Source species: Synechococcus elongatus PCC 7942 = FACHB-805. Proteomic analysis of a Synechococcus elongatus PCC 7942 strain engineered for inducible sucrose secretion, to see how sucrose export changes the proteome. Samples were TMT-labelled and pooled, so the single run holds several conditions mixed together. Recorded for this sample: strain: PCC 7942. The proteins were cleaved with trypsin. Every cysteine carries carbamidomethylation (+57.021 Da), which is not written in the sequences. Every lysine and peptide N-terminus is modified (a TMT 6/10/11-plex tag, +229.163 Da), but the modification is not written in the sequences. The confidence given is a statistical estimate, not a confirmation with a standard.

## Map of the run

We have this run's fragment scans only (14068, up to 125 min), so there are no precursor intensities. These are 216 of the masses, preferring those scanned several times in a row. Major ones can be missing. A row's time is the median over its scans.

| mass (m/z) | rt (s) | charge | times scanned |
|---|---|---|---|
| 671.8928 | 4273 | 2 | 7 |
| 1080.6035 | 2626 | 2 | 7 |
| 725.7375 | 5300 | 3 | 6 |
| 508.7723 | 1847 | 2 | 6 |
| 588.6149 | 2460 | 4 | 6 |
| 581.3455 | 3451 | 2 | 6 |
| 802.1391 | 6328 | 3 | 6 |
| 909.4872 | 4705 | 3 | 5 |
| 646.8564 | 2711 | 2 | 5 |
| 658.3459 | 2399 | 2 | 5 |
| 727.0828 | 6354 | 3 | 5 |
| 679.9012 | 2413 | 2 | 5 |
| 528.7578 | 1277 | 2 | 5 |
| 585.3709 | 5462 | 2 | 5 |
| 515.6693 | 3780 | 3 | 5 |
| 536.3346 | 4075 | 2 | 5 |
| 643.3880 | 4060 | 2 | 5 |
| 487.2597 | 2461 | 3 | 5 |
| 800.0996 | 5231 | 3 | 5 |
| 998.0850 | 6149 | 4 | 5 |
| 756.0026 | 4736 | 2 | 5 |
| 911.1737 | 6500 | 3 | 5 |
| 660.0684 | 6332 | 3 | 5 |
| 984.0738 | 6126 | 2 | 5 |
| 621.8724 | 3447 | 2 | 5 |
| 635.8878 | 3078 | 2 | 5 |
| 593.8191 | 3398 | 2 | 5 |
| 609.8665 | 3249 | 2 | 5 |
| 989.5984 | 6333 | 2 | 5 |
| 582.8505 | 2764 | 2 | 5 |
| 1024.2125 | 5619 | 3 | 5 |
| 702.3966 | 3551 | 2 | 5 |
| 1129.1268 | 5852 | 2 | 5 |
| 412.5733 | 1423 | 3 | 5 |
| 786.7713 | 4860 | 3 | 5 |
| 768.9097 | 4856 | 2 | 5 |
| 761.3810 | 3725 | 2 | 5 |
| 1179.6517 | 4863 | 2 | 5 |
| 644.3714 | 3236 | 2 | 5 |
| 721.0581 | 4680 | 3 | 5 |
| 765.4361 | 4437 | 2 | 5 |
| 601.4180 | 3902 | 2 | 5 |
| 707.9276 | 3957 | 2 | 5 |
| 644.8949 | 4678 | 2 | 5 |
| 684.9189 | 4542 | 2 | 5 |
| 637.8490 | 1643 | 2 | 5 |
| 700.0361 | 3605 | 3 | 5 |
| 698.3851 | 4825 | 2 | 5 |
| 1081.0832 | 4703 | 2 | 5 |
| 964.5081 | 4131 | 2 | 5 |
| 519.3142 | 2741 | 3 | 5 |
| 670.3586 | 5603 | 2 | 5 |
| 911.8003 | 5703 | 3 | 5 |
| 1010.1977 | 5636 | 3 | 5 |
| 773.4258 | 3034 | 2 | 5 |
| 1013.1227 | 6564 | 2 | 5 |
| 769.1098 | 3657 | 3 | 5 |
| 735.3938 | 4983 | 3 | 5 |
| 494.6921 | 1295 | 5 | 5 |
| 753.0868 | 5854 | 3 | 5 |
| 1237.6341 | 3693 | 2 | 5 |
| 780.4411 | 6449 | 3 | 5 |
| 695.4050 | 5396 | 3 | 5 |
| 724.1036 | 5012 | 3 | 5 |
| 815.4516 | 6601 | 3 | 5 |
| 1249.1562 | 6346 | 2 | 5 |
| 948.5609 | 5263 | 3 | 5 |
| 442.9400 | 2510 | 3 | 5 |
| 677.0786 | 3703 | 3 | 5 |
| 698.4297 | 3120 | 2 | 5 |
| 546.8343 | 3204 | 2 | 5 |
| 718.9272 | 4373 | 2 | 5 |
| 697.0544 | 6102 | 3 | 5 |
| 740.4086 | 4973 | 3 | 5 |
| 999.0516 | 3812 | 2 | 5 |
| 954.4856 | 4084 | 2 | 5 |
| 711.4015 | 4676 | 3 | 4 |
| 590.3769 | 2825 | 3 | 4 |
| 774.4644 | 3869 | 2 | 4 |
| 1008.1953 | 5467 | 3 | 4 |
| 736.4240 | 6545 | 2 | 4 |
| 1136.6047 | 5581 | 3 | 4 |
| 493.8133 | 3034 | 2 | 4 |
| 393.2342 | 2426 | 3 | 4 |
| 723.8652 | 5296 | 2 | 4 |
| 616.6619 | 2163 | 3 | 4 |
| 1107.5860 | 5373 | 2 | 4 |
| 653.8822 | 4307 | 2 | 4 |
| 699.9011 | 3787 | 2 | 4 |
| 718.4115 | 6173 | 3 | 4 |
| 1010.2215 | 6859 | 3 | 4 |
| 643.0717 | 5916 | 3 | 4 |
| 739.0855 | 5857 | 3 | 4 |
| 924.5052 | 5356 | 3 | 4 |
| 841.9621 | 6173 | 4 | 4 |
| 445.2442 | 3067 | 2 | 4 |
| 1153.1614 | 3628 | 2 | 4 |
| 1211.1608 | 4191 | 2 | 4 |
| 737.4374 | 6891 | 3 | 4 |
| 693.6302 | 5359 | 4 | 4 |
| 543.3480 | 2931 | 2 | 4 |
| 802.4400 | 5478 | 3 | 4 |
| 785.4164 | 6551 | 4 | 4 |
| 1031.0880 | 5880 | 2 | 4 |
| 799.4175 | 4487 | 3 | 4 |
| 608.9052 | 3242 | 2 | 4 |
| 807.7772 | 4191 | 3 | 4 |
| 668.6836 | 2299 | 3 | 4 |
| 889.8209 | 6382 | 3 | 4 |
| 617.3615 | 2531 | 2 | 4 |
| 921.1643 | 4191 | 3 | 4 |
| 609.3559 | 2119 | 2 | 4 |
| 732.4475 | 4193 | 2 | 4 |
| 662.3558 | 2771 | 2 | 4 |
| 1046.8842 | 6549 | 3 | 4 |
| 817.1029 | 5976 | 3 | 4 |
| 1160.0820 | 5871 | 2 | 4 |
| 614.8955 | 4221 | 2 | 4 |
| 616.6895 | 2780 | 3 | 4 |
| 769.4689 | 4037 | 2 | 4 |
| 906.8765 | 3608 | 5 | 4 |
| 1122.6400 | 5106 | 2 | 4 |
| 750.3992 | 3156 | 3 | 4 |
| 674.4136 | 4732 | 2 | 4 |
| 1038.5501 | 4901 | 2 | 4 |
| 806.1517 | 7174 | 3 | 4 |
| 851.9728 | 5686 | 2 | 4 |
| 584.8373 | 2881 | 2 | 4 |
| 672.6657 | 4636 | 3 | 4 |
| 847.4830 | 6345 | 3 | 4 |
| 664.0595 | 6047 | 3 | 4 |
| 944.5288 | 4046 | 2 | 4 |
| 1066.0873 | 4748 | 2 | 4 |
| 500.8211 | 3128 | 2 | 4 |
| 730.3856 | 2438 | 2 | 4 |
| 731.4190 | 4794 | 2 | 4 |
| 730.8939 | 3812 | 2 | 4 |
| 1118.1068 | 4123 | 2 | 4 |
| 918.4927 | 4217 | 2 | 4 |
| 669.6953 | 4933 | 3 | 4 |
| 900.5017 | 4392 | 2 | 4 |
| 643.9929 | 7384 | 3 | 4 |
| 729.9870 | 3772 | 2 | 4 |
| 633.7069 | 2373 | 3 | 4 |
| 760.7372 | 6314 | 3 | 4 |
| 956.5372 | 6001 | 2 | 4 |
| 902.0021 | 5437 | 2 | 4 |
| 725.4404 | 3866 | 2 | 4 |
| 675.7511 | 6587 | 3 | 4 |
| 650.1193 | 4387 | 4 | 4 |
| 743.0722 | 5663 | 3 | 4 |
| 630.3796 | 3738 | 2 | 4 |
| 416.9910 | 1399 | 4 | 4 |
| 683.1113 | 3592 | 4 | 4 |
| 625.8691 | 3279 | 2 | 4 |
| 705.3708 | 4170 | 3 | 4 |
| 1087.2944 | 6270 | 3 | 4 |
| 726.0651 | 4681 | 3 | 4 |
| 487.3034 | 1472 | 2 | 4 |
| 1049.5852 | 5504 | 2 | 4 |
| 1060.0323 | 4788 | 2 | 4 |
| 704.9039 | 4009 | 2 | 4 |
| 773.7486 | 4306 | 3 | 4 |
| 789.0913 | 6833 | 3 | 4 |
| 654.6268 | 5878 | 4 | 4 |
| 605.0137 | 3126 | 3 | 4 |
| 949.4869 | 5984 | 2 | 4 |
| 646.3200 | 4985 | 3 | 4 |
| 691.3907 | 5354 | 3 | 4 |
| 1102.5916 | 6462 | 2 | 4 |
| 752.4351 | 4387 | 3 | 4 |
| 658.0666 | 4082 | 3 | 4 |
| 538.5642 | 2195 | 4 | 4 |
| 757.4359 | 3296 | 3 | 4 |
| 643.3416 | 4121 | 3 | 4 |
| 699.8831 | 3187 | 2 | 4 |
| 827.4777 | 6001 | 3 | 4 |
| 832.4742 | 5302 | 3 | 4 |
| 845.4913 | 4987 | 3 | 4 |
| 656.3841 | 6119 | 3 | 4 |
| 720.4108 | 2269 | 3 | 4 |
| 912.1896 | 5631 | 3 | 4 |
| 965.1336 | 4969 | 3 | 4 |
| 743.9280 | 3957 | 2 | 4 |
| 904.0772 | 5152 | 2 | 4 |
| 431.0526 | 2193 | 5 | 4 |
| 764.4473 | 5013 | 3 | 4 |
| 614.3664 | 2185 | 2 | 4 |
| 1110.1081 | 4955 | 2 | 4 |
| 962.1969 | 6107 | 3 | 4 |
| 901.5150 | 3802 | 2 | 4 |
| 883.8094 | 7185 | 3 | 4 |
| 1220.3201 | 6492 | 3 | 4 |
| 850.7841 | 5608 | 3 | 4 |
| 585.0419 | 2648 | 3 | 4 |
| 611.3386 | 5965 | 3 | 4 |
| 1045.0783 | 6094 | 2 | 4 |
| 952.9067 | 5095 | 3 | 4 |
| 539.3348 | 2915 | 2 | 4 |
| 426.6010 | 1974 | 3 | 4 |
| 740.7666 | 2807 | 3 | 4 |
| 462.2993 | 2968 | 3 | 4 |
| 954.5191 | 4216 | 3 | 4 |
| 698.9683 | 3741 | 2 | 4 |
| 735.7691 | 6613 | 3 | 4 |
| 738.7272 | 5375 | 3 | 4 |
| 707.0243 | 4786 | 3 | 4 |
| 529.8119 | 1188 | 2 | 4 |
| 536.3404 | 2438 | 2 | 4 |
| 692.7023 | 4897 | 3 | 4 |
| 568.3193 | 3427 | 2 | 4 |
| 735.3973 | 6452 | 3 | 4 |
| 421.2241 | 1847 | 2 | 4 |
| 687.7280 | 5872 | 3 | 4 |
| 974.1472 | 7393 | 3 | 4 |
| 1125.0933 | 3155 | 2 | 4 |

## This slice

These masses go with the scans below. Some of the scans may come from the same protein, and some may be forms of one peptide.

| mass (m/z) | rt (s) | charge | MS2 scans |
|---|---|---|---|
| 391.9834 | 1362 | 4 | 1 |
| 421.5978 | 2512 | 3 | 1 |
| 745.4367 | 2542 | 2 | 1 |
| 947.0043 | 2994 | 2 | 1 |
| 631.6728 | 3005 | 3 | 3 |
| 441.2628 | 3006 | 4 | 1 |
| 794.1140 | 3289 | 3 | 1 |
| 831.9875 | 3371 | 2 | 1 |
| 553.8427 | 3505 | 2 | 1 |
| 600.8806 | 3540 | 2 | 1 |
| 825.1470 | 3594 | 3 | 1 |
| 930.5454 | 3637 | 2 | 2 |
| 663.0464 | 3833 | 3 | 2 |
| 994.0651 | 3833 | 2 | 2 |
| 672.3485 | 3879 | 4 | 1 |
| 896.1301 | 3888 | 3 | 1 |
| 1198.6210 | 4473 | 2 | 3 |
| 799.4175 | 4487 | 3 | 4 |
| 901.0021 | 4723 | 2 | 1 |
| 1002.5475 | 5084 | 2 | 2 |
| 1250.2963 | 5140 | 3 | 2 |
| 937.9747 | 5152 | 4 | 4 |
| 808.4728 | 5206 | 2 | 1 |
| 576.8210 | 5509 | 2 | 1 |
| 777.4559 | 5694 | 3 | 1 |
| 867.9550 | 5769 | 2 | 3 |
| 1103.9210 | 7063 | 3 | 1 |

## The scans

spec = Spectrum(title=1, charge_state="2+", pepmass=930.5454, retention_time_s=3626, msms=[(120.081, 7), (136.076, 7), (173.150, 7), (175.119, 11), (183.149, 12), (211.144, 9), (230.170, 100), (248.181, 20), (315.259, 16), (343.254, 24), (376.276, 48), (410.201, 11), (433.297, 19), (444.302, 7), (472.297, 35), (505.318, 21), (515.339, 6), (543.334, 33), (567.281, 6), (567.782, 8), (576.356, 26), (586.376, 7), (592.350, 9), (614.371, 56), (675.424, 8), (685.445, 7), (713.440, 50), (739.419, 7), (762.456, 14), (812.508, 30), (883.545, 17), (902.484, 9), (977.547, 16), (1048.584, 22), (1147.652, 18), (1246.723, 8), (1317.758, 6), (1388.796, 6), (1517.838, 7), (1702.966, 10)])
First choice: LEAAVVASQSVAEK
ID confidence: 99%
Alternatives: nothing close
Source protein: Uncharacterized protein (Synpcc7942_1397, Q31NE2)
Marked peaks: 230.170 is cleaved tag; 315.259 is a1; 343.254 is b1; 376.276 is y1; 444.302 is a2; 472.297 is b2; 505.318 is y2; 515.339 is a3; 543.334 is b3; 576.356 is y3; 586.376 is a4; 614.371 is b4; 675.424 is y4; 685.445 is a5; 713.440 is b5; 762.456 is y5; 812.508 is b6; 883.545 is b7; 977.547 is y7; 1048.584 is y8; 1147.652 is y9; 1246.723 is y10; 1317.758 is y11; 1388.796 is y12; 1517.838 is y13

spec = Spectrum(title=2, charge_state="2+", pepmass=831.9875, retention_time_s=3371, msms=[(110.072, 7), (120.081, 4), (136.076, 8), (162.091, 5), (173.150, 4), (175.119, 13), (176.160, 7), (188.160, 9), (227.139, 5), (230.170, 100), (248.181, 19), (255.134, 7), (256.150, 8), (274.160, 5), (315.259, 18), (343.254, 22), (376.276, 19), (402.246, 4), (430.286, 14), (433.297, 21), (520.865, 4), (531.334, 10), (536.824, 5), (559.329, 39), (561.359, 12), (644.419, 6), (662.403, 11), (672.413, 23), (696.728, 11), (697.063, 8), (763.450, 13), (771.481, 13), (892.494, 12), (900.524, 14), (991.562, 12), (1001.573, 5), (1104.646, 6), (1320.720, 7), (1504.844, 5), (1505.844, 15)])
First choice: LSEIVETTQGK
ID confidence: 99%
Alternatives: nothing close
Source protein: Uncharacterized protein (Synpcc7942_1397, Q31NE2)
Marked peaks: 230.170 is cleaved tag; 315.259 is a1; 343.254 is b1; 376.276 is y1; 430.286 is b2; 433.297 is y2; 531.334 is a3; 559.329 is b3; 561.359 is y3; 644.419 is a4; 662.403 is y4; 672.413 is b4; 763.450 is y5; 771.481 is b5; 892.494 is y6; 900.524 is b6; 991.562 is y7; 1001.573 is b7; 1104.646 is y8; 1320.720 is y10

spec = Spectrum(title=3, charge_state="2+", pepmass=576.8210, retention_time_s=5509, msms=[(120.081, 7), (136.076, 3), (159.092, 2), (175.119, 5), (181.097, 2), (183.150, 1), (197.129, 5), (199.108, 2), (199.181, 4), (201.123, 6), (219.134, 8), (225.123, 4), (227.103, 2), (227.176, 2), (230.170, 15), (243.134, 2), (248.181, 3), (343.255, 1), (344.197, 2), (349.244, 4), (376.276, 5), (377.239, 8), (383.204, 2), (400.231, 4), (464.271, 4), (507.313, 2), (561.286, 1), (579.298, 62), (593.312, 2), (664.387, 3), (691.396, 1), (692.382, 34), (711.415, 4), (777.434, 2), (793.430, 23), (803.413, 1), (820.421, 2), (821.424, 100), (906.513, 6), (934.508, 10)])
First choice: FSDLELLS
ID confidence: 99%
Alternatives: nothing close
Source protein: DUF3386 domain-containing protein (Synpcc7942_2583, Q31K06)
Marked peaks: 120.081 is imm F; 199.181 is int. LL-28; 201.123 is y2-18; 219.134 is y2; 225.123 is int. LE-18; 227.176 is int. LL; 230.170 is cleaved tag; 243.134 is int. LE; 349.244 is a1; 377.239 is b1; 464.271 is b2; 561.286 is b3-18; 579.298 is b3; 664.387 is a4; 692.382 is b4; 793.430 is a5; 803.413 is b5-18; 821.424 is b5; 906.513 is a6; 934.508 is b6

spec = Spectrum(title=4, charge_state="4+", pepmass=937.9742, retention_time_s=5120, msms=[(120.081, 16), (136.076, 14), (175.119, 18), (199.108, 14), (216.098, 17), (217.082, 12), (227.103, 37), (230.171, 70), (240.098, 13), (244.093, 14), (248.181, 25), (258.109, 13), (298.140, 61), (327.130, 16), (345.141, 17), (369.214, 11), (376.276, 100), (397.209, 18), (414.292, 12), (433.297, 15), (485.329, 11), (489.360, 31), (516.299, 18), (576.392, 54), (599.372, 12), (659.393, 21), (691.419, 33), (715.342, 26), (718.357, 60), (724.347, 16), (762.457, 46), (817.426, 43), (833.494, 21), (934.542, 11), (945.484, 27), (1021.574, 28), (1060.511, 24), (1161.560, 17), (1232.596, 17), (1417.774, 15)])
First choice: SAQSDVQDTANTVSEQLEQAPEAVSTAADSLK
ID confidence: 99%
Alternatives: nothing close
Source protein: Uncharacterized protein (Synpcc7942_1397, Q31NE2)
Marked peaks: 199.108 is int. PE-28; 216.098 is int. QS; 217.082 is int. DT; 227.103 is int. PE; 230.171 is cleaved tag; 240.098 is int. EQ-18; 244.093 is int. QD; 258.109 is int. EQ; 298.140 is int. APE; 327.130 is int. QDT-18; 345.141 is int. QDT; 376.276 is y1; 397.209 is int. PEAV; 489.360 is y2; 516.299 is b3; 576.392 is y3; 691.419 is y4; 718.357 is b5; 762.457 is y5; 817.426 is b6; 833.494 is y6; 934.542 is y7; 945.484 is b7; 1021.574 is y8; 1060.511 is b8; 1161.560 is b9; 1232.596 is b10; 1417.774 is y12

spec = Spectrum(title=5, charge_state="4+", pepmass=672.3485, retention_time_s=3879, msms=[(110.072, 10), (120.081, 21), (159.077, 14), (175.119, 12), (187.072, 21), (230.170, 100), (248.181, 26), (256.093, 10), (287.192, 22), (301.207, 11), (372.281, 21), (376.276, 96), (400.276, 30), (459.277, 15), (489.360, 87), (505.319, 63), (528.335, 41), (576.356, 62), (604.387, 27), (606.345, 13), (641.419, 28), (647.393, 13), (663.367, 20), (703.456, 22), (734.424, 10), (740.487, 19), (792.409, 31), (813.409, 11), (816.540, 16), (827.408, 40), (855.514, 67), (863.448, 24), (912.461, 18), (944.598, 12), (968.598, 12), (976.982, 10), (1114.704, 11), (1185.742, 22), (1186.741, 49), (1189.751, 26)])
First choice: AASFGEAVSDRFGELGESAAEK
ID confidence: 99%
Alternatives: nothing close
Source protein: Uncharacterized protein (Synpcc7942_1397, Q31NE2)
Marked peaks: 120.081 is imm F; 230.170 is cleaved tag; 301.207 is b1; 376.276 is y1; 459.277 is b3; 505.319 is y2; 576.356 is y3; 606.345 is b4; 647.393 is y4; 663.367 is b5; 734.424 is y5; 792.409 is b6; 827.408 is b14(2+); 863.448 is b7; 912.461 is b16(2+); 976.982 is b17(2+)
Probably mixed in: GIQLVDLK (2+, m/z 672.44): 400.276 is b2; 489.360 is y2; 528.335 is b3; 604.387 is y3; 641.419 is b4; 703.456 is y4; 740.487 is b5; 816.540 is y5; 855.514 is b6; 944.598 is y6; 968.598 is b7

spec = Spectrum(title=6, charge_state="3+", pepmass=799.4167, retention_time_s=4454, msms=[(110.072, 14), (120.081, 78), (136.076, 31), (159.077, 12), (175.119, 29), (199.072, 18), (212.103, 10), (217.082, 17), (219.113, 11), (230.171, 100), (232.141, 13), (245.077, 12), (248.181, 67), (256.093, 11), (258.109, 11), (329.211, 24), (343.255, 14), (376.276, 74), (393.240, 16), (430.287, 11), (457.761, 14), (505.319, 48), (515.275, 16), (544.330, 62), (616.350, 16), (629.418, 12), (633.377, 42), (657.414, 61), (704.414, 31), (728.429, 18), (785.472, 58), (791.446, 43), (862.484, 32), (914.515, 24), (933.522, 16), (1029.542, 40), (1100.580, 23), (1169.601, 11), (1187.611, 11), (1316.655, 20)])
First choice: LSNLQEDASEFAASAQEK
ID confidence: 99%
Alternatives: nothing close
Source protein: Uncharacterized protein (Synpcc7942_1397, Q31NE2)
Marked peaks: 120.081 is imm F; 159.077 is int. AS; 199.072 is int. SE-18; 217.082 is int. SE; 219.113 is int. FA; 230.171 is cleaved tag; 245.077 is int. ED; 258.109 is int. QE; 343.255 is b1; 376.276 is y1; 430.287 is b2; 505.319 is y2; 544.330 is b3; 616.350 is y3-17; 629.418 is a4; 633.377 is y3; 657.414 is b4; 704.414 is y4; 785.472 is b5; 791.446 is y5; 862.484 is y6; 914.515 is b6; 933.522 is y7; 1029.542 is b7; 1100.580 is b8; 1169.601 is b9-18; 1187.611 is b9; 1316.655 is b10

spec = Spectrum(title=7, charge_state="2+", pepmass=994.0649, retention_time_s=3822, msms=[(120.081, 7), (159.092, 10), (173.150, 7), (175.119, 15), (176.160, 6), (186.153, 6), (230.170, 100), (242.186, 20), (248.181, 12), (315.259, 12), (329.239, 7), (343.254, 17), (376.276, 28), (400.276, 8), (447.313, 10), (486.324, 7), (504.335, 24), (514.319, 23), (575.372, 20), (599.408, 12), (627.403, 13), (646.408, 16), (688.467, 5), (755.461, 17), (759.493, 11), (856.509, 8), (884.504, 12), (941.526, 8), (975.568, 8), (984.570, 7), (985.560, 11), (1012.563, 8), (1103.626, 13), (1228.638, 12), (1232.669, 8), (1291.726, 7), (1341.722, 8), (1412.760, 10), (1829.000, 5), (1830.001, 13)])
First choice: LGNLQEGASELAAGAK
ID confidence: 99%
Alternatives: nothing close
Source protein: Uncharacterized protein (Synpcc7942_1397, Q31NE2)
Marked peaks: 230.170 is cleaved tag; 315.259 is a1; 343.254 is b1; 376.276 is y1; 400.276 is b2; 447.313 is y2; 486.324 is a3; 504.335 is y3; 514.319 is b3; 575.372 is y4; 599.408 is a4; 627.403 is b4; 646.408 is y5; 755.461 is b5; 759.493 is y6; 856.509 is a6; 884.504 is b6; 941.526 is b7; 975.568 is y8; 984.570 is a8; 985.560 is parent-17(2+); 1012.563 is b8; 1103.626 is y10; 1228.638 is b10; 1232.669 is y11; 1341.722 is b11; 1412.760 is b12

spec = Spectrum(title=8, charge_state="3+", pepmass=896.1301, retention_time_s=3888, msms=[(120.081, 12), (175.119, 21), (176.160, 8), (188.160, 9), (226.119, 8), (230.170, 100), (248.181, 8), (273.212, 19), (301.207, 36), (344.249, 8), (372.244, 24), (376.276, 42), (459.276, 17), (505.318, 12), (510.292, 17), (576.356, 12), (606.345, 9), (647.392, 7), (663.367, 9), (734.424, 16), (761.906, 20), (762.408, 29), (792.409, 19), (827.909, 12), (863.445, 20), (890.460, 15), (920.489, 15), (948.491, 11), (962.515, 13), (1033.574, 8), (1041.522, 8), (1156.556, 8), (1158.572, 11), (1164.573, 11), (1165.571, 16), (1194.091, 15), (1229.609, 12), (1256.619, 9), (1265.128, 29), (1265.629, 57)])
The same neutral mass as scan 5, in a different charge state and at about the same time. The peaks in common include scan 5's b5, b6, b7, y1, y2, y3, y4 and y5.
First choice: AASFGEAVSDRFGELGESAAEK
ID confidence: 99%
Alternatives: nothing close
Source protein: Uncharacterized protein (Synpcc7942_1397, Q31NE2)
Marked peaks: 120.081 is imm F; 230.170 is cleaved tag; 273.212 is a1; 301.207 is b1; 344.249 is a2; 372.244 is b2; 376.276 is y1; 459.276 is b3; 505.318 is y2; 576.356 is y3; 606.345 is b4; 647.392 is y4; 663.367 is b5; 734.424 is y5; 761.906 is y12(2+); 762.408 is y12(2+)+i; 792.409 is b6; 863.445 is b7; 890.460 is parent-17(3+); 920.489 is y7; 962.515 is b8; 1033.574 is y8; 1164.573 is b10; 1165.571 is b10+i

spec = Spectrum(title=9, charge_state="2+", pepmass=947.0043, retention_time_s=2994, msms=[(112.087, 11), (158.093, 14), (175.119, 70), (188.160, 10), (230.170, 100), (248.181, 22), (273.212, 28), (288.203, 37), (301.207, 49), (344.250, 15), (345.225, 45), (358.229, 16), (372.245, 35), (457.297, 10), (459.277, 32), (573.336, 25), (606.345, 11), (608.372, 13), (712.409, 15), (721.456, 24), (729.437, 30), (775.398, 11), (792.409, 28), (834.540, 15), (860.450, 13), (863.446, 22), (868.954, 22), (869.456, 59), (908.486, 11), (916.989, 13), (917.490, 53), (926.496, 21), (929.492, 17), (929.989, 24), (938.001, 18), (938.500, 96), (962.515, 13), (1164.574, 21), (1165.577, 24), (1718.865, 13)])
First choice: AASFGEAVSDRVEGLR
ID confidence: 99%
Alternatives: nothing close
Source protein: Uncharacterized protein (Synpcc7942_1397, Q31NE2)
Marked peaks: 112.087 is imm R-17; 158.093 is y1-17; 175.119 is y1; 230.170 is cleaved tag; 273.212 is a1; 288.203 is y2; 301.207 is b1; 344.250 is a2; 345.225 is y3; 372.245 is b2; 459.277 is b3; 573.336 is y5; 606.345 is b4; 712.409 is y6-17; 729.437 is y6; 792.409 is b6; 863.446 is b7; 938.001 is parent-18(2+); 938.500 is parent-17(2+); 962.515 is b8; 1164.574 is b10; 1165.577 is b10+i

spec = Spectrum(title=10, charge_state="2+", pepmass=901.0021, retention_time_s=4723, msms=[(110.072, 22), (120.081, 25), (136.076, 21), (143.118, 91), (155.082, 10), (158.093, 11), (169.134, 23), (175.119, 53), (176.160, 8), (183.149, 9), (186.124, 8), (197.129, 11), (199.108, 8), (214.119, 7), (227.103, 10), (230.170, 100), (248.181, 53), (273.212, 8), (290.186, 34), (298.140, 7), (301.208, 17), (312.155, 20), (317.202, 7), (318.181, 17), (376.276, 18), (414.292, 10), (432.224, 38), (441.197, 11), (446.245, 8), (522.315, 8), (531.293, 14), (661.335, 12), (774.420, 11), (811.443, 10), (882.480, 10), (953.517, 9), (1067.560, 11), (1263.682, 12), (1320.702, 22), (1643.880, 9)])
First choice: STENILQAANELIR
ID confidence: 90%
Alternatives: nothing close
Source protein: ATP-dependent DNA helicase (Synpcc7942_2168, Q31L71)
Marked peaks: 158.093 is y1-17; 175.119 is y1; 230.170 is cleaved tag; 317.202 is b1; 661.335 is b4; 774.420 is b5

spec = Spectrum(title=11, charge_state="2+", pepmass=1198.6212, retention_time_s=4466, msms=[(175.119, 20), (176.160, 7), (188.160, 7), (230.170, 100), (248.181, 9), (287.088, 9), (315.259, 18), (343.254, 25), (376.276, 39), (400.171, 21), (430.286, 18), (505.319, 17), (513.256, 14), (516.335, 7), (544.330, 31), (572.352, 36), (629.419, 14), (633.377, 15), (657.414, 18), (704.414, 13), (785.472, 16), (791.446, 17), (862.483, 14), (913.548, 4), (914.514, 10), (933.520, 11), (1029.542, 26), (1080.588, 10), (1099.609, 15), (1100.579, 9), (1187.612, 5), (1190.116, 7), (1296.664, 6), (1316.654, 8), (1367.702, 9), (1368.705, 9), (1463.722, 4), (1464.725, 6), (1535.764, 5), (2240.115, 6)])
Same neutral mass as scan 6, in a different charge state and at about the same time. Recurring here: that scan's b10, y1, y2, y3, y4, y5, y6 and y7.
First choice: LSNLQEDASEFAASAQEK
ID confidence: 99%
Alternatives: nothing close
Source protein: Uncharacterized protein (Synpcc7942_1397, Q31NE2)
Marked peaks: 230.170 is cleaved tag; 315.259 is a1; 343.254 is b1; 376.276 is y1; 430.286 is b2; 505.319 is y2; 516.335 is a3; 544.330 is b3; 629.419 is a4; 633.377 is y3; 657.414 is b4; 704.414 is y4; 785.472 is b5; 791.446 is y5; 862.483 is y6; 914.514 is b6; 933.520 is y7; 1029.542 is b7; 1080.588 is y8; 1100.579 is b8; 1187.612 is b9; 1190.116 is parent-17(2+); 1296.664 is y10; 1316.654 is b10; 1367.702 is y11; 1368.705 is y11+i; 1463.722 is b11; 1464.725 is y12-18

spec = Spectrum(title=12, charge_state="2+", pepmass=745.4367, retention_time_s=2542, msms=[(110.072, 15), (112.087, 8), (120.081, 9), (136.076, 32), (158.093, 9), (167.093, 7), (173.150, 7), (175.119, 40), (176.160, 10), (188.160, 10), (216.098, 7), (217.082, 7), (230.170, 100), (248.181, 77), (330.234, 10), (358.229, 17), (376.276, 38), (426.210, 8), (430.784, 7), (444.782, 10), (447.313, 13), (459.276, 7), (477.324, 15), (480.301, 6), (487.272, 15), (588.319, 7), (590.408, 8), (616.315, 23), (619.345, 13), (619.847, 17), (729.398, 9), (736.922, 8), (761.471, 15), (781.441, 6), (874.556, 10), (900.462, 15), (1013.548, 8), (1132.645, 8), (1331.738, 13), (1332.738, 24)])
First choice: QEELGNLTK
ID confidence: 99%
Alternatives: nothing close
Source protein: Uncharacterized protein (Synpcc7942_1397, Q31NE2)
Marked peaks: 230.170 is cleaved tag; 330.234 is a1; 358.229 is b1; 376.276 is y1; 459.276 is a2; 477.324 is y2; 487.272 is b2; 588.319 is a3; 590.408 is y3; 616.315 is b3; 729.398 is b4; 736.922 is parent-17(2+); 761.471 is y5; 874.556 is y6; 900.462 is b6; 1013.548 is b7; 1132.645 is y8

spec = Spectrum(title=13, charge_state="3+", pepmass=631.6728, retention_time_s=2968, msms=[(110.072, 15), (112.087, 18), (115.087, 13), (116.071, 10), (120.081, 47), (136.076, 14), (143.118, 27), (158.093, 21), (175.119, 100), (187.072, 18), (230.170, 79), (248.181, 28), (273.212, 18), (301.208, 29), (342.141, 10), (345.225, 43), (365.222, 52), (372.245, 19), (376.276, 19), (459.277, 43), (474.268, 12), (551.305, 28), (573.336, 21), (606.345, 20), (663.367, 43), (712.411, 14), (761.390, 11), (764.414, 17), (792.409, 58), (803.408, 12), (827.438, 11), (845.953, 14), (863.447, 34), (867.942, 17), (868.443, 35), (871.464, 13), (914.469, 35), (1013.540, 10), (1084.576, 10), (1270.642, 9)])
Same neutral mass as scan 9, at another charge and at about the same time. Recurring here: scan 9's b2, b3, b4, b6, b7, y1, y3 and y5.
First choice: AASFGEAVSDRVEGLR
ID confidence: 99%
Alternatives: nothing close
Source protein: Uncharacterized protein (Synpcc7942_1397, Q31NE2)
Marked peaks: 112.087 is imm R-17; 120.081 is imm F; 158.093 is y1-17; 175.119 is y1; 187.072 is int. GE; 230.170 is cleaved tag; 273.212 is a1; 301.208 is b1; 345.225 is y3; 365.222 is y6(2+); 372.245 is b2; 459.277 is b3; 474.268 is y4; 551.305 is y10(2+); 573.336 is y5; 606.345 is b4; 663.367 is b5; 712.411 is y6-17; 761.390 is y14(2+); 764.414 is a6; 792.409 is b6; 803.408 is b14(2+); 827.438 is y7-17; 863.447 is b7; 914.469 is y8-17; 1013.540 is y9-17; 1084.576 is y10-17; 1270.642 is y12-17

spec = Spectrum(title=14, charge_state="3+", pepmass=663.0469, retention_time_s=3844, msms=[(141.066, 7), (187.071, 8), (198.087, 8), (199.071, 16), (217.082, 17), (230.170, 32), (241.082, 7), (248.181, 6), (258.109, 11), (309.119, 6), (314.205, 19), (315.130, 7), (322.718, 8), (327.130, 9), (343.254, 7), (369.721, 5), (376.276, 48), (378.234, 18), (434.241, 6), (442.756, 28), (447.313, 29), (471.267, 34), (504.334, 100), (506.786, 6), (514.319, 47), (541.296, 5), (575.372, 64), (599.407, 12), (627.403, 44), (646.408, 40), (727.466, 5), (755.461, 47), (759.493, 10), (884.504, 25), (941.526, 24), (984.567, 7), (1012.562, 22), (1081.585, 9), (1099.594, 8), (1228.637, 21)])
The same neutral mass as scan 7, in a different charge state and at about the same time. Recurring here: scan 7's b8, b10, y1, y2, y3, y4, y5 and y6.
First choice: LGNLQEGASELAAGAK
ID confidence: 99%
Alternatives: nothing close
Source protein: Uncharacterized protein (Synpcc7942_1397, Q31NE2)
Marked peaks: 187.071 is int. EG; 199.071 is int. SE-18; 217.082 is int. SE; 230.170 is cleaved tag; 258.109 is int. QE; 315.130 is int. QEG; 343.254 is b1; 376.276 is y1; 447.313 is y2; 504.334 is y3; 514.319 is b3; 575.372 is y4; 599.407 is a4; 627.403 is b4; 646.408 is y5; 727.466 is a5; 755.461 is b5; 759.493 is y6; 884.504 is b6; 941.526 is b7; 984.567 is a8; 1012.562 is b8; 1081.585 is b9-18; 1099.594 is b9; 1228.637 is b10

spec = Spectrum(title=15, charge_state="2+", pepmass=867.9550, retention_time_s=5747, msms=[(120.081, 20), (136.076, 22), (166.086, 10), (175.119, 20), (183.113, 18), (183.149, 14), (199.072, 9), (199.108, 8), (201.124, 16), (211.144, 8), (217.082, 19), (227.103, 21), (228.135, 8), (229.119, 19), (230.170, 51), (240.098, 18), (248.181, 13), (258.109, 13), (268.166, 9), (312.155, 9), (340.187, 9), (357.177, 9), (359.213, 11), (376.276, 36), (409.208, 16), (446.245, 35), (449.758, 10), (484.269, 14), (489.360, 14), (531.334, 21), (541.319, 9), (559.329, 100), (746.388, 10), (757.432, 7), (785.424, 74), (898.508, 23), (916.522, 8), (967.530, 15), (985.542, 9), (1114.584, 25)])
First choice: ESIPEISEVEQVF
ID confidence: 99%
Alternatives: nothing close
Source protein: NifU-like protein (sek0020, Q8GMR8)
Marked peaks: 120.081 is imm F; 166.086 is y1; 183.113 is int. SI-18; 183.149 is int. IP-28; 199.072 is int. SE-18; 199.108 is int. PE-28; 201.124 is int. SI; 211.144 is int. IP; 217.082 is int. SE; 227.103 is int. PE; 228.135 is int. QV; 229.119 is int. EV; 230.170 is cleaved tag; 240.098 is int. EQ-18; 258.109 is int. EQ; 340.187 is int. IPE; 357.177 is int. VEQ; 359.213 is b1; 446.245 is b2; 531.334 is a3; 541.319 is b3-18; 559.329 is b3; 757.432 is a5; 785.424 is b5; 898.508 is b6; 967.530 is b7-18; 985.542 is b7; 1114.584 is b8

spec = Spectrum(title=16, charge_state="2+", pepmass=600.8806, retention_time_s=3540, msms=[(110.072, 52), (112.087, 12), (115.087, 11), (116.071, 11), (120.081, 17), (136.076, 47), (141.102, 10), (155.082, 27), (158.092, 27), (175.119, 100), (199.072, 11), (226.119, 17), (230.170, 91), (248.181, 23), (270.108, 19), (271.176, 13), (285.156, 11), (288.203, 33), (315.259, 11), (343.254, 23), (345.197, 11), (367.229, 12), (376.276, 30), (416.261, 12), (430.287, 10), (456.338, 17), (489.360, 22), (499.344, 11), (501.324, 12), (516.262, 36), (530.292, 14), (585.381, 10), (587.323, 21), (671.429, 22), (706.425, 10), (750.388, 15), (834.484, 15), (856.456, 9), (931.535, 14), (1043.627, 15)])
First choice: TVALGLELR
ID confidence: 99%
Alternatives: nothing close
Source protein: ORF 3 (Synpcc7942_1429, Q57311)
Marked peaks: 112.087 is imm R-17; 158.092 is y1-17; 175.119 is y1; 230.170 is cleaved tag; 271.176 is y2-17; 288.203 is y2; 430.287 is b2; 501.324 is b3; 671.429 is b5

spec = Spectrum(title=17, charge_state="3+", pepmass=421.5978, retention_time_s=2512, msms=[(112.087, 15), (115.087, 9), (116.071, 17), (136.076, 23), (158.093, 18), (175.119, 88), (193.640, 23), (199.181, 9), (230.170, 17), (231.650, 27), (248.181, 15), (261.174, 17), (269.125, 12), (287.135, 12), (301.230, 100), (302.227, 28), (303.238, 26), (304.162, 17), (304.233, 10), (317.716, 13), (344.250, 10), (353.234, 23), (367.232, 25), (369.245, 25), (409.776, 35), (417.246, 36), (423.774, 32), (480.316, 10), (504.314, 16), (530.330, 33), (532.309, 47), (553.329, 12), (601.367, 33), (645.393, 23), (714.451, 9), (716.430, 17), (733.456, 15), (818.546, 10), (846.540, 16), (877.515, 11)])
First choice: RYLALIER
ID confidence: 99%
Alternatives: nothing close
Source protein: HNH nuclease domain-containing protein (Synpcc7942_2307, Q31KT2)
Marked peaks: 112.087 is imm R-17; 136.076 is imm Y; 158.093 is y1-17; 175.119 is y1; 193.640 is b1(2+); 230.170 is cleaved tag; 287.135 is y2-17; 304.162 is y2; 367.232 is b4(2+); 417.246 is y3; 423.774 is b5(2+); 480.316 is b6(2+); 530.330 is y4; 532.309 is b2-17; 601.367 is y5; 645.393 is b3-17; 714.451 is y6; 716.430 is b4-17; 733.456 is b4; 818.546 is a5; 846.540 is b5; 877.515 is y7

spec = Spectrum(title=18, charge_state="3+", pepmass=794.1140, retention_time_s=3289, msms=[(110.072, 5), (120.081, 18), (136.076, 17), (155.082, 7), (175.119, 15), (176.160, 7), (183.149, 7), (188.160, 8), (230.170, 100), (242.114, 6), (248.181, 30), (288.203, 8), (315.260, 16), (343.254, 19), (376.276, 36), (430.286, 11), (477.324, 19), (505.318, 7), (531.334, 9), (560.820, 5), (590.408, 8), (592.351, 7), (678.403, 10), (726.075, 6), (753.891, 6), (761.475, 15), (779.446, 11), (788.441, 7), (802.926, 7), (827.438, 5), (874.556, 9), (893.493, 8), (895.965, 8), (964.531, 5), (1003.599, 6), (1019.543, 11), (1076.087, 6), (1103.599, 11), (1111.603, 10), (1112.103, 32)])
Relative to scan 12, the neutral mass is about 890.46 Da heavier. Shared peaks include that scan's y1, y2, y3, y5 and y6.
First choice: LSTFTNARQEELGNLTK
ID confidence: 99%
Alternatives: nothing close
Source protein: Uncharacterized protein (Synpcc7942_1397, Q31NE2)
Marked peaks: 120.081 is imm F; 230.170 is cleaved tag; 315.260 is a1; 343.254 is b1; 376.276 is y1; 430.286 is b2; 477.324 is y2; 531.334 is b3; 560.820 is b8(2+); 590.408 is y3; 678.403 is b4; 753.891 is b11(2+); 761.475 is y5; 779.446 is b5; 788.441 is parent-17(3+); 874.556 is y6; 893.493 is b6; 895.965 is b14(2+); 964.531 is b7; 1003.599 is y7; 1019.543 is y16(2+); 1103.599 is b8-17

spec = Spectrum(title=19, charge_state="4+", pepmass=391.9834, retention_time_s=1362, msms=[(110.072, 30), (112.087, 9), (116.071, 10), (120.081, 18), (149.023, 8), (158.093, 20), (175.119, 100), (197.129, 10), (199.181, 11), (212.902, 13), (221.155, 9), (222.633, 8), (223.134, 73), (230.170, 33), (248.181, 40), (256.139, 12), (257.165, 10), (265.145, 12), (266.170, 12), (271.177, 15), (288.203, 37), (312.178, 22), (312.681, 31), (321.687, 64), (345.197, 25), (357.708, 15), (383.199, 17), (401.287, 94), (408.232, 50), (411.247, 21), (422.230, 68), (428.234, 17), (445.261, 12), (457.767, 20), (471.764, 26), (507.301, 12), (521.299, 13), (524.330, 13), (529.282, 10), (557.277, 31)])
First choice: VRDNEVVLVHR
ID confidence: 99%
Alternatives: nothing close
Source protein: DUF3386 domain-containing protein (Synpcc7942_2583, Q31K06)
Marked peaks: 110.072 is imm H; 112.087 is imm R-17; 158.093 is y1-17; 175.119 is y1; 230.170 is cleaved tag; 312.178 is y2; 357.708 is b4(2+); 411.247 is y3; 422.230 is b5(2+); 471.764 is b6(2+); 507.301 is y4-17; 521.299 is b7(2+); 524.330 is y4

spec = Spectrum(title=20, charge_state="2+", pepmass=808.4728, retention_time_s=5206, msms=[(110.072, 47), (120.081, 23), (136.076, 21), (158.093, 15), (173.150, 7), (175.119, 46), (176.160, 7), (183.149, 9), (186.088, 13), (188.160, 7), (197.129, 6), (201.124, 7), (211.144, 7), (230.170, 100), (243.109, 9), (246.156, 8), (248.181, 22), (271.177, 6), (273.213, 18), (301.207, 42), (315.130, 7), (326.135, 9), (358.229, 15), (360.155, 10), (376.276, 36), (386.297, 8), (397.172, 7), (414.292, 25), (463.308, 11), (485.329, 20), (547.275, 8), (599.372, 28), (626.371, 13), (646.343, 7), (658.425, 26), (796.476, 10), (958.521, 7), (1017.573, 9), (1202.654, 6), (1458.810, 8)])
First choice: AIANPFDAVSLLR
ID confidence: 99%
Alternatives: nothing close
Source protein: ATP-dependent DNA helicase (Synpcc7942_2168, Q31L71)
Marked peaks: 120.081 is imm F; 158.093 is y1-17; 175.119 is y1; 186.088 is int. AN; 201.124 is int. SL; 230.170 is cleaved tag; 271.177 is y2-17; 273.213 is a1; 301.207 is b1; 360.155 is int. PFD; 386.297 is a2; 414.292 is b2; 485.329 is b3; 599.372 is b4; 658.425 is y6; 958.521 is b7; 1017.573 is y9; 1202.654 is y11

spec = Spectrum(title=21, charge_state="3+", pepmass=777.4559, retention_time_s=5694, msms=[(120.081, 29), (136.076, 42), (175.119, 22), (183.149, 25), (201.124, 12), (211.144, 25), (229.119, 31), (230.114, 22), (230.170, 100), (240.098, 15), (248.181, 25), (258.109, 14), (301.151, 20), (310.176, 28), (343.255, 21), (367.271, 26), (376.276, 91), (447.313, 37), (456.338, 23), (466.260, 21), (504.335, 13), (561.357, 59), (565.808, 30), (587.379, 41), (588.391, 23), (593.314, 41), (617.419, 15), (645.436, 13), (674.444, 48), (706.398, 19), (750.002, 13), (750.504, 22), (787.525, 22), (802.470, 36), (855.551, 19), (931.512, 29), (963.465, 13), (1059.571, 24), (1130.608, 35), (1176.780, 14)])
First choice: LLMSQEQAITQAILNAK
ID confidence: 99%
Alternatives: nothing close
Source protein: HNH nuclease domain-containing protein (Synpcc7942_2307, Q31KT2)
Marked peaks: 230.114 is int. TQ; 230.170 is cleaved tag; 240.098 is int. QE-18; 258.109 is int. QE; 301.151 is int. TQA; 343.255 is b1; 376.276 is y1; 447.313 is y2; 456.338 is b2; 561.357 is y3; 587.379 is b3; 674.444 is y4; 787.525 is y5; 802.470 is b5; 931.512 is b6; 1059.571 is b7; 1130.608 is b8

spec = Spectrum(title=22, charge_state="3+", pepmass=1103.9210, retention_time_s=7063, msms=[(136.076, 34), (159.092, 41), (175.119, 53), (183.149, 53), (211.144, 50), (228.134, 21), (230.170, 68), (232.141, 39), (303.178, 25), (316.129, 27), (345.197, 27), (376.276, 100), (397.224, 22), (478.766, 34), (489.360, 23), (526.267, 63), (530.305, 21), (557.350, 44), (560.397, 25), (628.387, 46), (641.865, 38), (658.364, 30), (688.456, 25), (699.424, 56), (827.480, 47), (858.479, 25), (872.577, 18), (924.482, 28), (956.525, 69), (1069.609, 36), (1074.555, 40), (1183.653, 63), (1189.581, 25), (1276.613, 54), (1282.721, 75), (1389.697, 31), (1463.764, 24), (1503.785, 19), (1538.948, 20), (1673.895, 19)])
First choice: LVDAAQELNVPLWEILSDSETVQNLAGR
ID confidence: 99%
Alternatives: nothing close
Source protein: ATP-dependent DNA helicase (Synpcc7942_2168, Q31L71)
Marked peaks: 159.092 is imm W; 175.119 is y1; 183.149 is int. PL-28; 211.144 is int. PL; 228.134 is int. LN; 230.170 is cleaved tag; 232.141 is y2; 303.178 is y3; 316.129 is int. WE; 397.224 is int. PLW; 526.267 is int. PLWE; 530.305 is y5; 557.350 is b3; 628.387 is b4; 658.364 is y6; 699.424 is b5; 827.480 is b6; 858.479 is y8; 956.525 is b7; 1069.609 is b8; 1074.555 is y10; 1183.653 is b9; 1189.581 is y11; 1276.613 is y12; 1282.721 is b10; 1389.697 is y13

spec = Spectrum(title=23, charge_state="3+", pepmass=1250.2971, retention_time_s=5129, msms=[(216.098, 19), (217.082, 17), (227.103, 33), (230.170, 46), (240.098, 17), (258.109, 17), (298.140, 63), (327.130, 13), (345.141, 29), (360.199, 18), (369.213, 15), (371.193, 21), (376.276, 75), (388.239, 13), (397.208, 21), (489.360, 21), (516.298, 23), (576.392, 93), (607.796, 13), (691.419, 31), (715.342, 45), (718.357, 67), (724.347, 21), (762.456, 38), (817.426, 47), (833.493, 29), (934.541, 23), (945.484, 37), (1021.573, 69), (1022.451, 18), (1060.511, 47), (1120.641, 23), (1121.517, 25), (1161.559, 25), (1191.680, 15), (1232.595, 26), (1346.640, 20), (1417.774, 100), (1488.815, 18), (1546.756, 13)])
Same neutral mass as scan 4, at another charge and at about the same time. The peaks in common include that scan's y2, y3, y4, y5, y6, y7, y8 and y12.
First choice: SAQSDVQDTANTVSEQLEQAPEAVSTAADSLK
ID confidence: 99%
Alternatives: nothing close
Source protein: Uncharacterized protein (Synpcc7942_1397, Q31NE2)
Marked peaks: 216.098 is int. QS; 217.082 is int. DT; 227.103 is int. PE; 230.170 is cleaved tag; 240.098 is int. EQ-18; 258.109 is int. EQ; 298.140 is int. APE; 327.130 is int. QDT-18; 345.141 is int. QDT; 371.193 is int. EQL; 376.276 is y1; 388.239 is b2; 397.208 is int. PEAV; 489.360 is y2; 516.298 is b3; 576.392 is y3; 691.419 is y4; 718.357 is b5; 762.456 is y5; 817.426 is b6; 833.493 is y6; 934.541 is y7; 945.484 is b7; 1021.573 is y8; 1060.511 is b8; 1120.641 is y9; 1161.559 is b9; 1191.680 is y10; 1232.595 is b10; 1346.640 is b11; 1417.774 is y12; 1488.815 is y13; 1546.756 is b13

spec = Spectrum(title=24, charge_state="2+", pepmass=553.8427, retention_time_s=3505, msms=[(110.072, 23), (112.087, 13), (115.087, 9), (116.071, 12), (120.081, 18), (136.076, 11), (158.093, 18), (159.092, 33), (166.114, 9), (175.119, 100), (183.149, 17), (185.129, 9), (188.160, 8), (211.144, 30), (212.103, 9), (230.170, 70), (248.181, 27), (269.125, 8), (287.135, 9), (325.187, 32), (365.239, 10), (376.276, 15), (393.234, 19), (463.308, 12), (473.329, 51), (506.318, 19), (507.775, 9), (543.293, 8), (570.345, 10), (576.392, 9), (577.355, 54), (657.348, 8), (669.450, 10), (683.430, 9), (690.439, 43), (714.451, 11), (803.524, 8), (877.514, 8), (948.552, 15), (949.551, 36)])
Relative to scan 17, this peptide measures about 156.10 Da lighter. Recurring here: scan 17's y1 and y6. Moved by the same mass: scan 17's b4 to 577.355 (b3 here), b5 to 690.439 (b4 here).
First choice: YLALIER
ID confidence: 99%
Alternatives: nothing close
Source protein: HNH nuclease domain-containing protein (Synpcc7942_2307, Q31KT2)
Marked peaks: 112.087 is imm R-17; 136.076 is imm Y; 158.093 is y1-17; 175.119 is y1; 230.170 is cleaved tag; 287.135 is y2-17; 365.239 is a1; 393.234 is b1; 506.318 is b2; 577.355 is b3; 690.439 is b4; 714.451 is y6; 803.524 is b5

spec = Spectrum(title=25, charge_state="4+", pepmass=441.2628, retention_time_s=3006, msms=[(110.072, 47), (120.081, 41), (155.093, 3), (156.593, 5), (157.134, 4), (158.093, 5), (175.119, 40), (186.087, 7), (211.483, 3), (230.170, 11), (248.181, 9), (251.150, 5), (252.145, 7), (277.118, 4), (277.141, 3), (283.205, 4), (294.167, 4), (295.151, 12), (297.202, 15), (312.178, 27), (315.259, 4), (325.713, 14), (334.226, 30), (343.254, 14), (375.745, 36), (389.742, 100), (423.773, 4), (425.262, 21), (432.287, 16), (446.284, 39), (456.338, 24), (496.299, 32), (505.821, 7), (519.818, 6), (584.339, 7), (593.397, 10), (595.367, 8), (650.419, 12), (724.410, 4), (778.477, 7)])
First choice: LIHGQLFEVAIHR
ID confidence: 99%
Alternatives: nothing close
Source protein: DUF3386 domain-containing protein (Synpcc7942_2583, Q31K06)
Marked peaks: 110.072 is imm H; 120.081 is imm F; 156.593 is y2(2+); 158.093 is y1-17; 175.119 is y1; 186.087 is int. GQ; 230.170 is cleaved tag; 251.150 is int. IH; 277.118 is int. FE; 294.167 is y2-18; 295.151 is y2-17; 297.202 is b3(2+); 312.178 is y2; 315.259 is a1; 325.713 is b4(2+); 343.254 is b1; 389.742 is b5(2+); 425.262 is y3; 446.284 is b6(2+); 456.338 is b2; 496.299 is y4; 519.818 is b7(2+); 584.339 is b8(2+); 593.397 is b3; 595.367 is y5; 650.419 is b4; 724.410 is y6; 778.477 is b5

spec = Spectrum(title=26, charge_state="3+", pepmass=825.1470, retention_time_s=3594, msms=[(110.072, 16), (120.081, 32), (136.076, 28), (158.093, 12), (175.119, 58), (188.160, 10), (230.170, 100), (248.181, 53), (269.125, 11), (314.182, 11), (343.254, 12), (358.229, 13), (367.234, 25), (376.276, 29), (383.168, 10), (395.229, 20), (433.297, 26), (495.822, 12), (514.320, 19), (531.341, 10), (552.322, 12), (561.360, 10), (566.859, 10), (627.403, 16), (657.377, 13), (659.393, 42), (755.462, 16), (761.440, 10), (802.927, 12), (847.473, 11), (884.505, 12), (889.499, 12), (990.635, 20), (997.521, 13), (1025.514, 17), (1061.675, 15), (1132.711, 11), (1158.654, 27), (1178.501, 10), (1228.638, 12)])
Compared with scan 14, this peptide measures about 486.30 Da heavier. The peaks in common include scan 14's b1, b3, b4, b5, b6, b10 and y1. Moved by the same mass: that scan's y3 to 990.635 (y5 here), y4 to 1061.675 (y6 here), y5 to 1132.711 (y7 here).
First choice: LGNLQEGASELAAGAKEK
ID confidence: 99%
Alternatives: nothing close
Source protein: Uncharacterized protein (Synpcc7942_1397, Q31NE2)
Marked peaks: 230.170 is cleaved tag; 343.254 is b1; 376.276 is y1; 495.822 is y5(2+); 514.320 is b3; 531.341 is y6(2+); 566.859 is y7(2+); 627.403 is b4; 755.462 is b5; 884.505 is b6; 990.635 is y5; 1061.675 is y6; 1132.711 is y7; 1228.638 is b10

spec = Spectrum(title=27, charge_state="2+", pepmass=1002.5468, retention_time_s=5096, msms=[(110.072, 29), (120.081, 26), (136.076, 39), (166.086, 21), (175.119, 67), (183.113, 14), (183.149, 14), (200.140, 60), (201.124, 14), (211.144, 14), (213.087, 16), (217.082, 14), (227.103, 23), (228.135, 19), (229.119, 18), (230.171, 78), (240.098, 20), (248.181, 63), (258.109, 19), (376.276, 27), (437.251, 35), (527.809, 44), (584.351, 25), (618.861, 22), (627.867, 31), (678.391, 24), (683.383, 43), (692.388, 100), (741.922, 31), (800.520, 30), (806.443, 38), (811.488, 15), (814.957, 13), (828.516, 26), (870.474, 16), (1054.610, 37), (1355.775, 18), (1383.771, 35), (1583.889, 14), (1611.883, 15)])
Compared with scan 15, this peptide measures about 269.18 Da heavier. Shared peaks include scan 15's y1. Shifted by that mass: scan 15's b3 to 828.516 (b5 here), b5 to 1054.610 (b7 here), b8 to 1383.771 (b10 here).
First choice: LRESIPEISEVEQVF
ID confidence: 99%
Alternatives: nothing close
Source protein: NifU-like protein (sek0020, Q8GMR8)
Marked peaks: 120.081 is imm F; 166.086 is y1; 183.113 is int. SI-18; 183.149 is int. IP-28; 200.140 is int. QV-28; 201.124 is int. SI; 211.144 is int. IP; 217.082 is int. ES; 227.103 is int. PE; 228.135 is int. QV; 229.119 is int. EV; 230.171 is cleaved tag; 240.098 is int. EQ-18; 258.109 is int. EQ; 527.809 is b7(2+); 584.351 is b8(2+); 618.861 is b9-18(2+); 627.867 is b9(2+); 683.383 is b10-18(2+); 692.388 is b10(2+); 741.922 is b11(2+); 800.520 is a5; 806.443 is b12(2+); 811.488 is b5-17; 828.516 is b5; 870.474 is b13(2+); 1054.610 is b7; 1355.775 is a10; 1383.771 is b10; 1583.889 is a12; 1611.883 is b12

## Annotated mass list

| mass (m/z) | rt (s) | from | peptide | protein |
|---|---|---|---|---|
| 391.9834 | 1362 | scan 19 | VRDNEVVLVHR | DUF3386 domain-containing protein (Q31K06) |
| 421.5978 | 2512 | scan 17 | RYLALIER | HNH nuclease domain-containing protein (Q31KT2) |
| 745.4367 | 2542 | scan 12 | QEELGNLTK | Uncharacterized protein (Q31NE2) |
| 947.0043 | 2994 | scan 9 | AASFGEAVSDRVEGLR | Uncharacterized protein (Q31NE2) |
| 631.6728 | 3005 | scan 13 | AASFGEAVSDRVEGLR | Uncharacterized protein (Q31NE2) |
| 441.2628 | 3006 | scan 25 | LIHGQLFEVAIHR | DUF3386 domain-containing protein (Q31K06) |
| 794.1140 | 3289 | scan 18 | LSTFTNARQEELGNLTK | Uncharacterized protein (Q31NE2) |
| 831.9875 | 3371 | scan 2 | LSEIVETTQGK | Uncharacterized protein (Q31NE2) |
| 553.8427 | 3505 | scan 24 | YLALIER | HNH nuclease domain-containing protein (Q31KT2) |
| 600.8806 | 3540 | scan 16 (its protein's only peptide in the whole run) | TVALGLELR | ORF 3 (Q57311) (rests on one peptide) |
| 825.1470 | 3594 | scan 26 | LGNLQEGASELAAGAKEK | Uncharacterized protein (Q31NE2) |
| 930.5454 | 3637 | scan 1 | LEAAVVASQSVAEK | Uncharacterized protein (Q31NE2) |
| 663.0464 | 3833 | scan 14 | LGNLQEGASELAAGAK | Uncharacterized protein (Q31NE2) |
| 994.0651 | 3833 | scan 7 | LGNLQEGASELAAGAK | Uncharacterized protein (Q31NE2) |
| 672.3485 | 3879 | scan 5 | AASFGEAVSDRFGELGESAAEK | Uncharacterized protein (Q31NE2) |
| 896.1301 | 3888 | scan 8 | AASFGEAVSDRFGELGESAAEK | Uncharacterized protein (Q31NE2) |
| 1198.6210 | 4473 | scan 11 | LSNLQEDASEFAASAQEK | Uncharacterized protein (Q31NE2) |
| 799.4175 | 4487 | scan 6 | LSNLQEDASEFAASAQEK | Uncharacterized protein (Q31NE2) |
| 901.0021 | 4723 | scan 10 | STENILQAANELIR | ATP-dependent DNA helicase (Q31L71) |
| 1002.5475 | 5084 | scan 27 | LRESIPEISEVEQVF | NifU-like protein (Q8GMR8) |
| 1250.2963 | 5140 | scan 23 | SAQSDVQDTANTVSEQLEQAPEAVSTAADSLK | Uncharacterized protein (Q31NE2) |
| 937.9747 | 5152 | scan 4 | SAQSDVQDTANTVSEQLEQAPEAVSTAADSLK | Uncharacterized protein (Q31NE2) |
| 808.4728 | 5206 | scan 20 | AIANPFDAVSLLR | ATP-dependent DNA helicase (Q31L71) |
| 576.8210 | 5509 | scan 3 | FSDLELLS | DUF3386 domain-containing protein (Q31K06) |
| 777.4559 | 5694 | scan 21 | LLMSQEQAITQAILNAK | HNH nuclease domain-containing protein (Q31KT2) |
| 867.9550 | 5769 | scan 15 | ESIPEISEVEQVF | NifU-like protein (Q8GMR8) |
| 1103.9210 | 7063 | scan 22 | LVDAAQELNVPLWEILSDSETVQNLAGR | ATP-dependent DNA helicase (Q31L71) |

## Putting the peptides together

- Scans 1, 2, 4, 5, 6, 7, 8, 9, 11, 12, 13, 14, 18, 23 and 26: 10 peptides of Uncharacterized protein (Synpcc7942_1397, Q31NE2). These scans cover residues 171-186, 193-210, 222-232, 295-383 and 389-402 of its 442 residues.
- Scans 3, 19 and 25: 3 peptides of DUF3386 domain-containing protein (Synpcc7942_2583, Q31K06). These scans cover residues 67-79, 119-129 and 203-210 of its 210 residues.
- Scans 10, 20 and 22: 3 peptides of ATP-dependent DNA helicase (Synpcc7942_2168, Q31L71). These scans cover residues 339-352, 453-465 and 482-509 of its 794 residues.
- Scans 15 and 27: 2 peptides of NifU-like protein (sek0020, Q8GMR8). These scans cover residues 67-81 of its 81 residues.
- Scans 17, 21 and 24: 3 peptides of HNH nuclease domain-containing protein (Synpcc7942_2307, Q31KT2). These scans cover residues 212-228 and 320-327 of its 336 residues.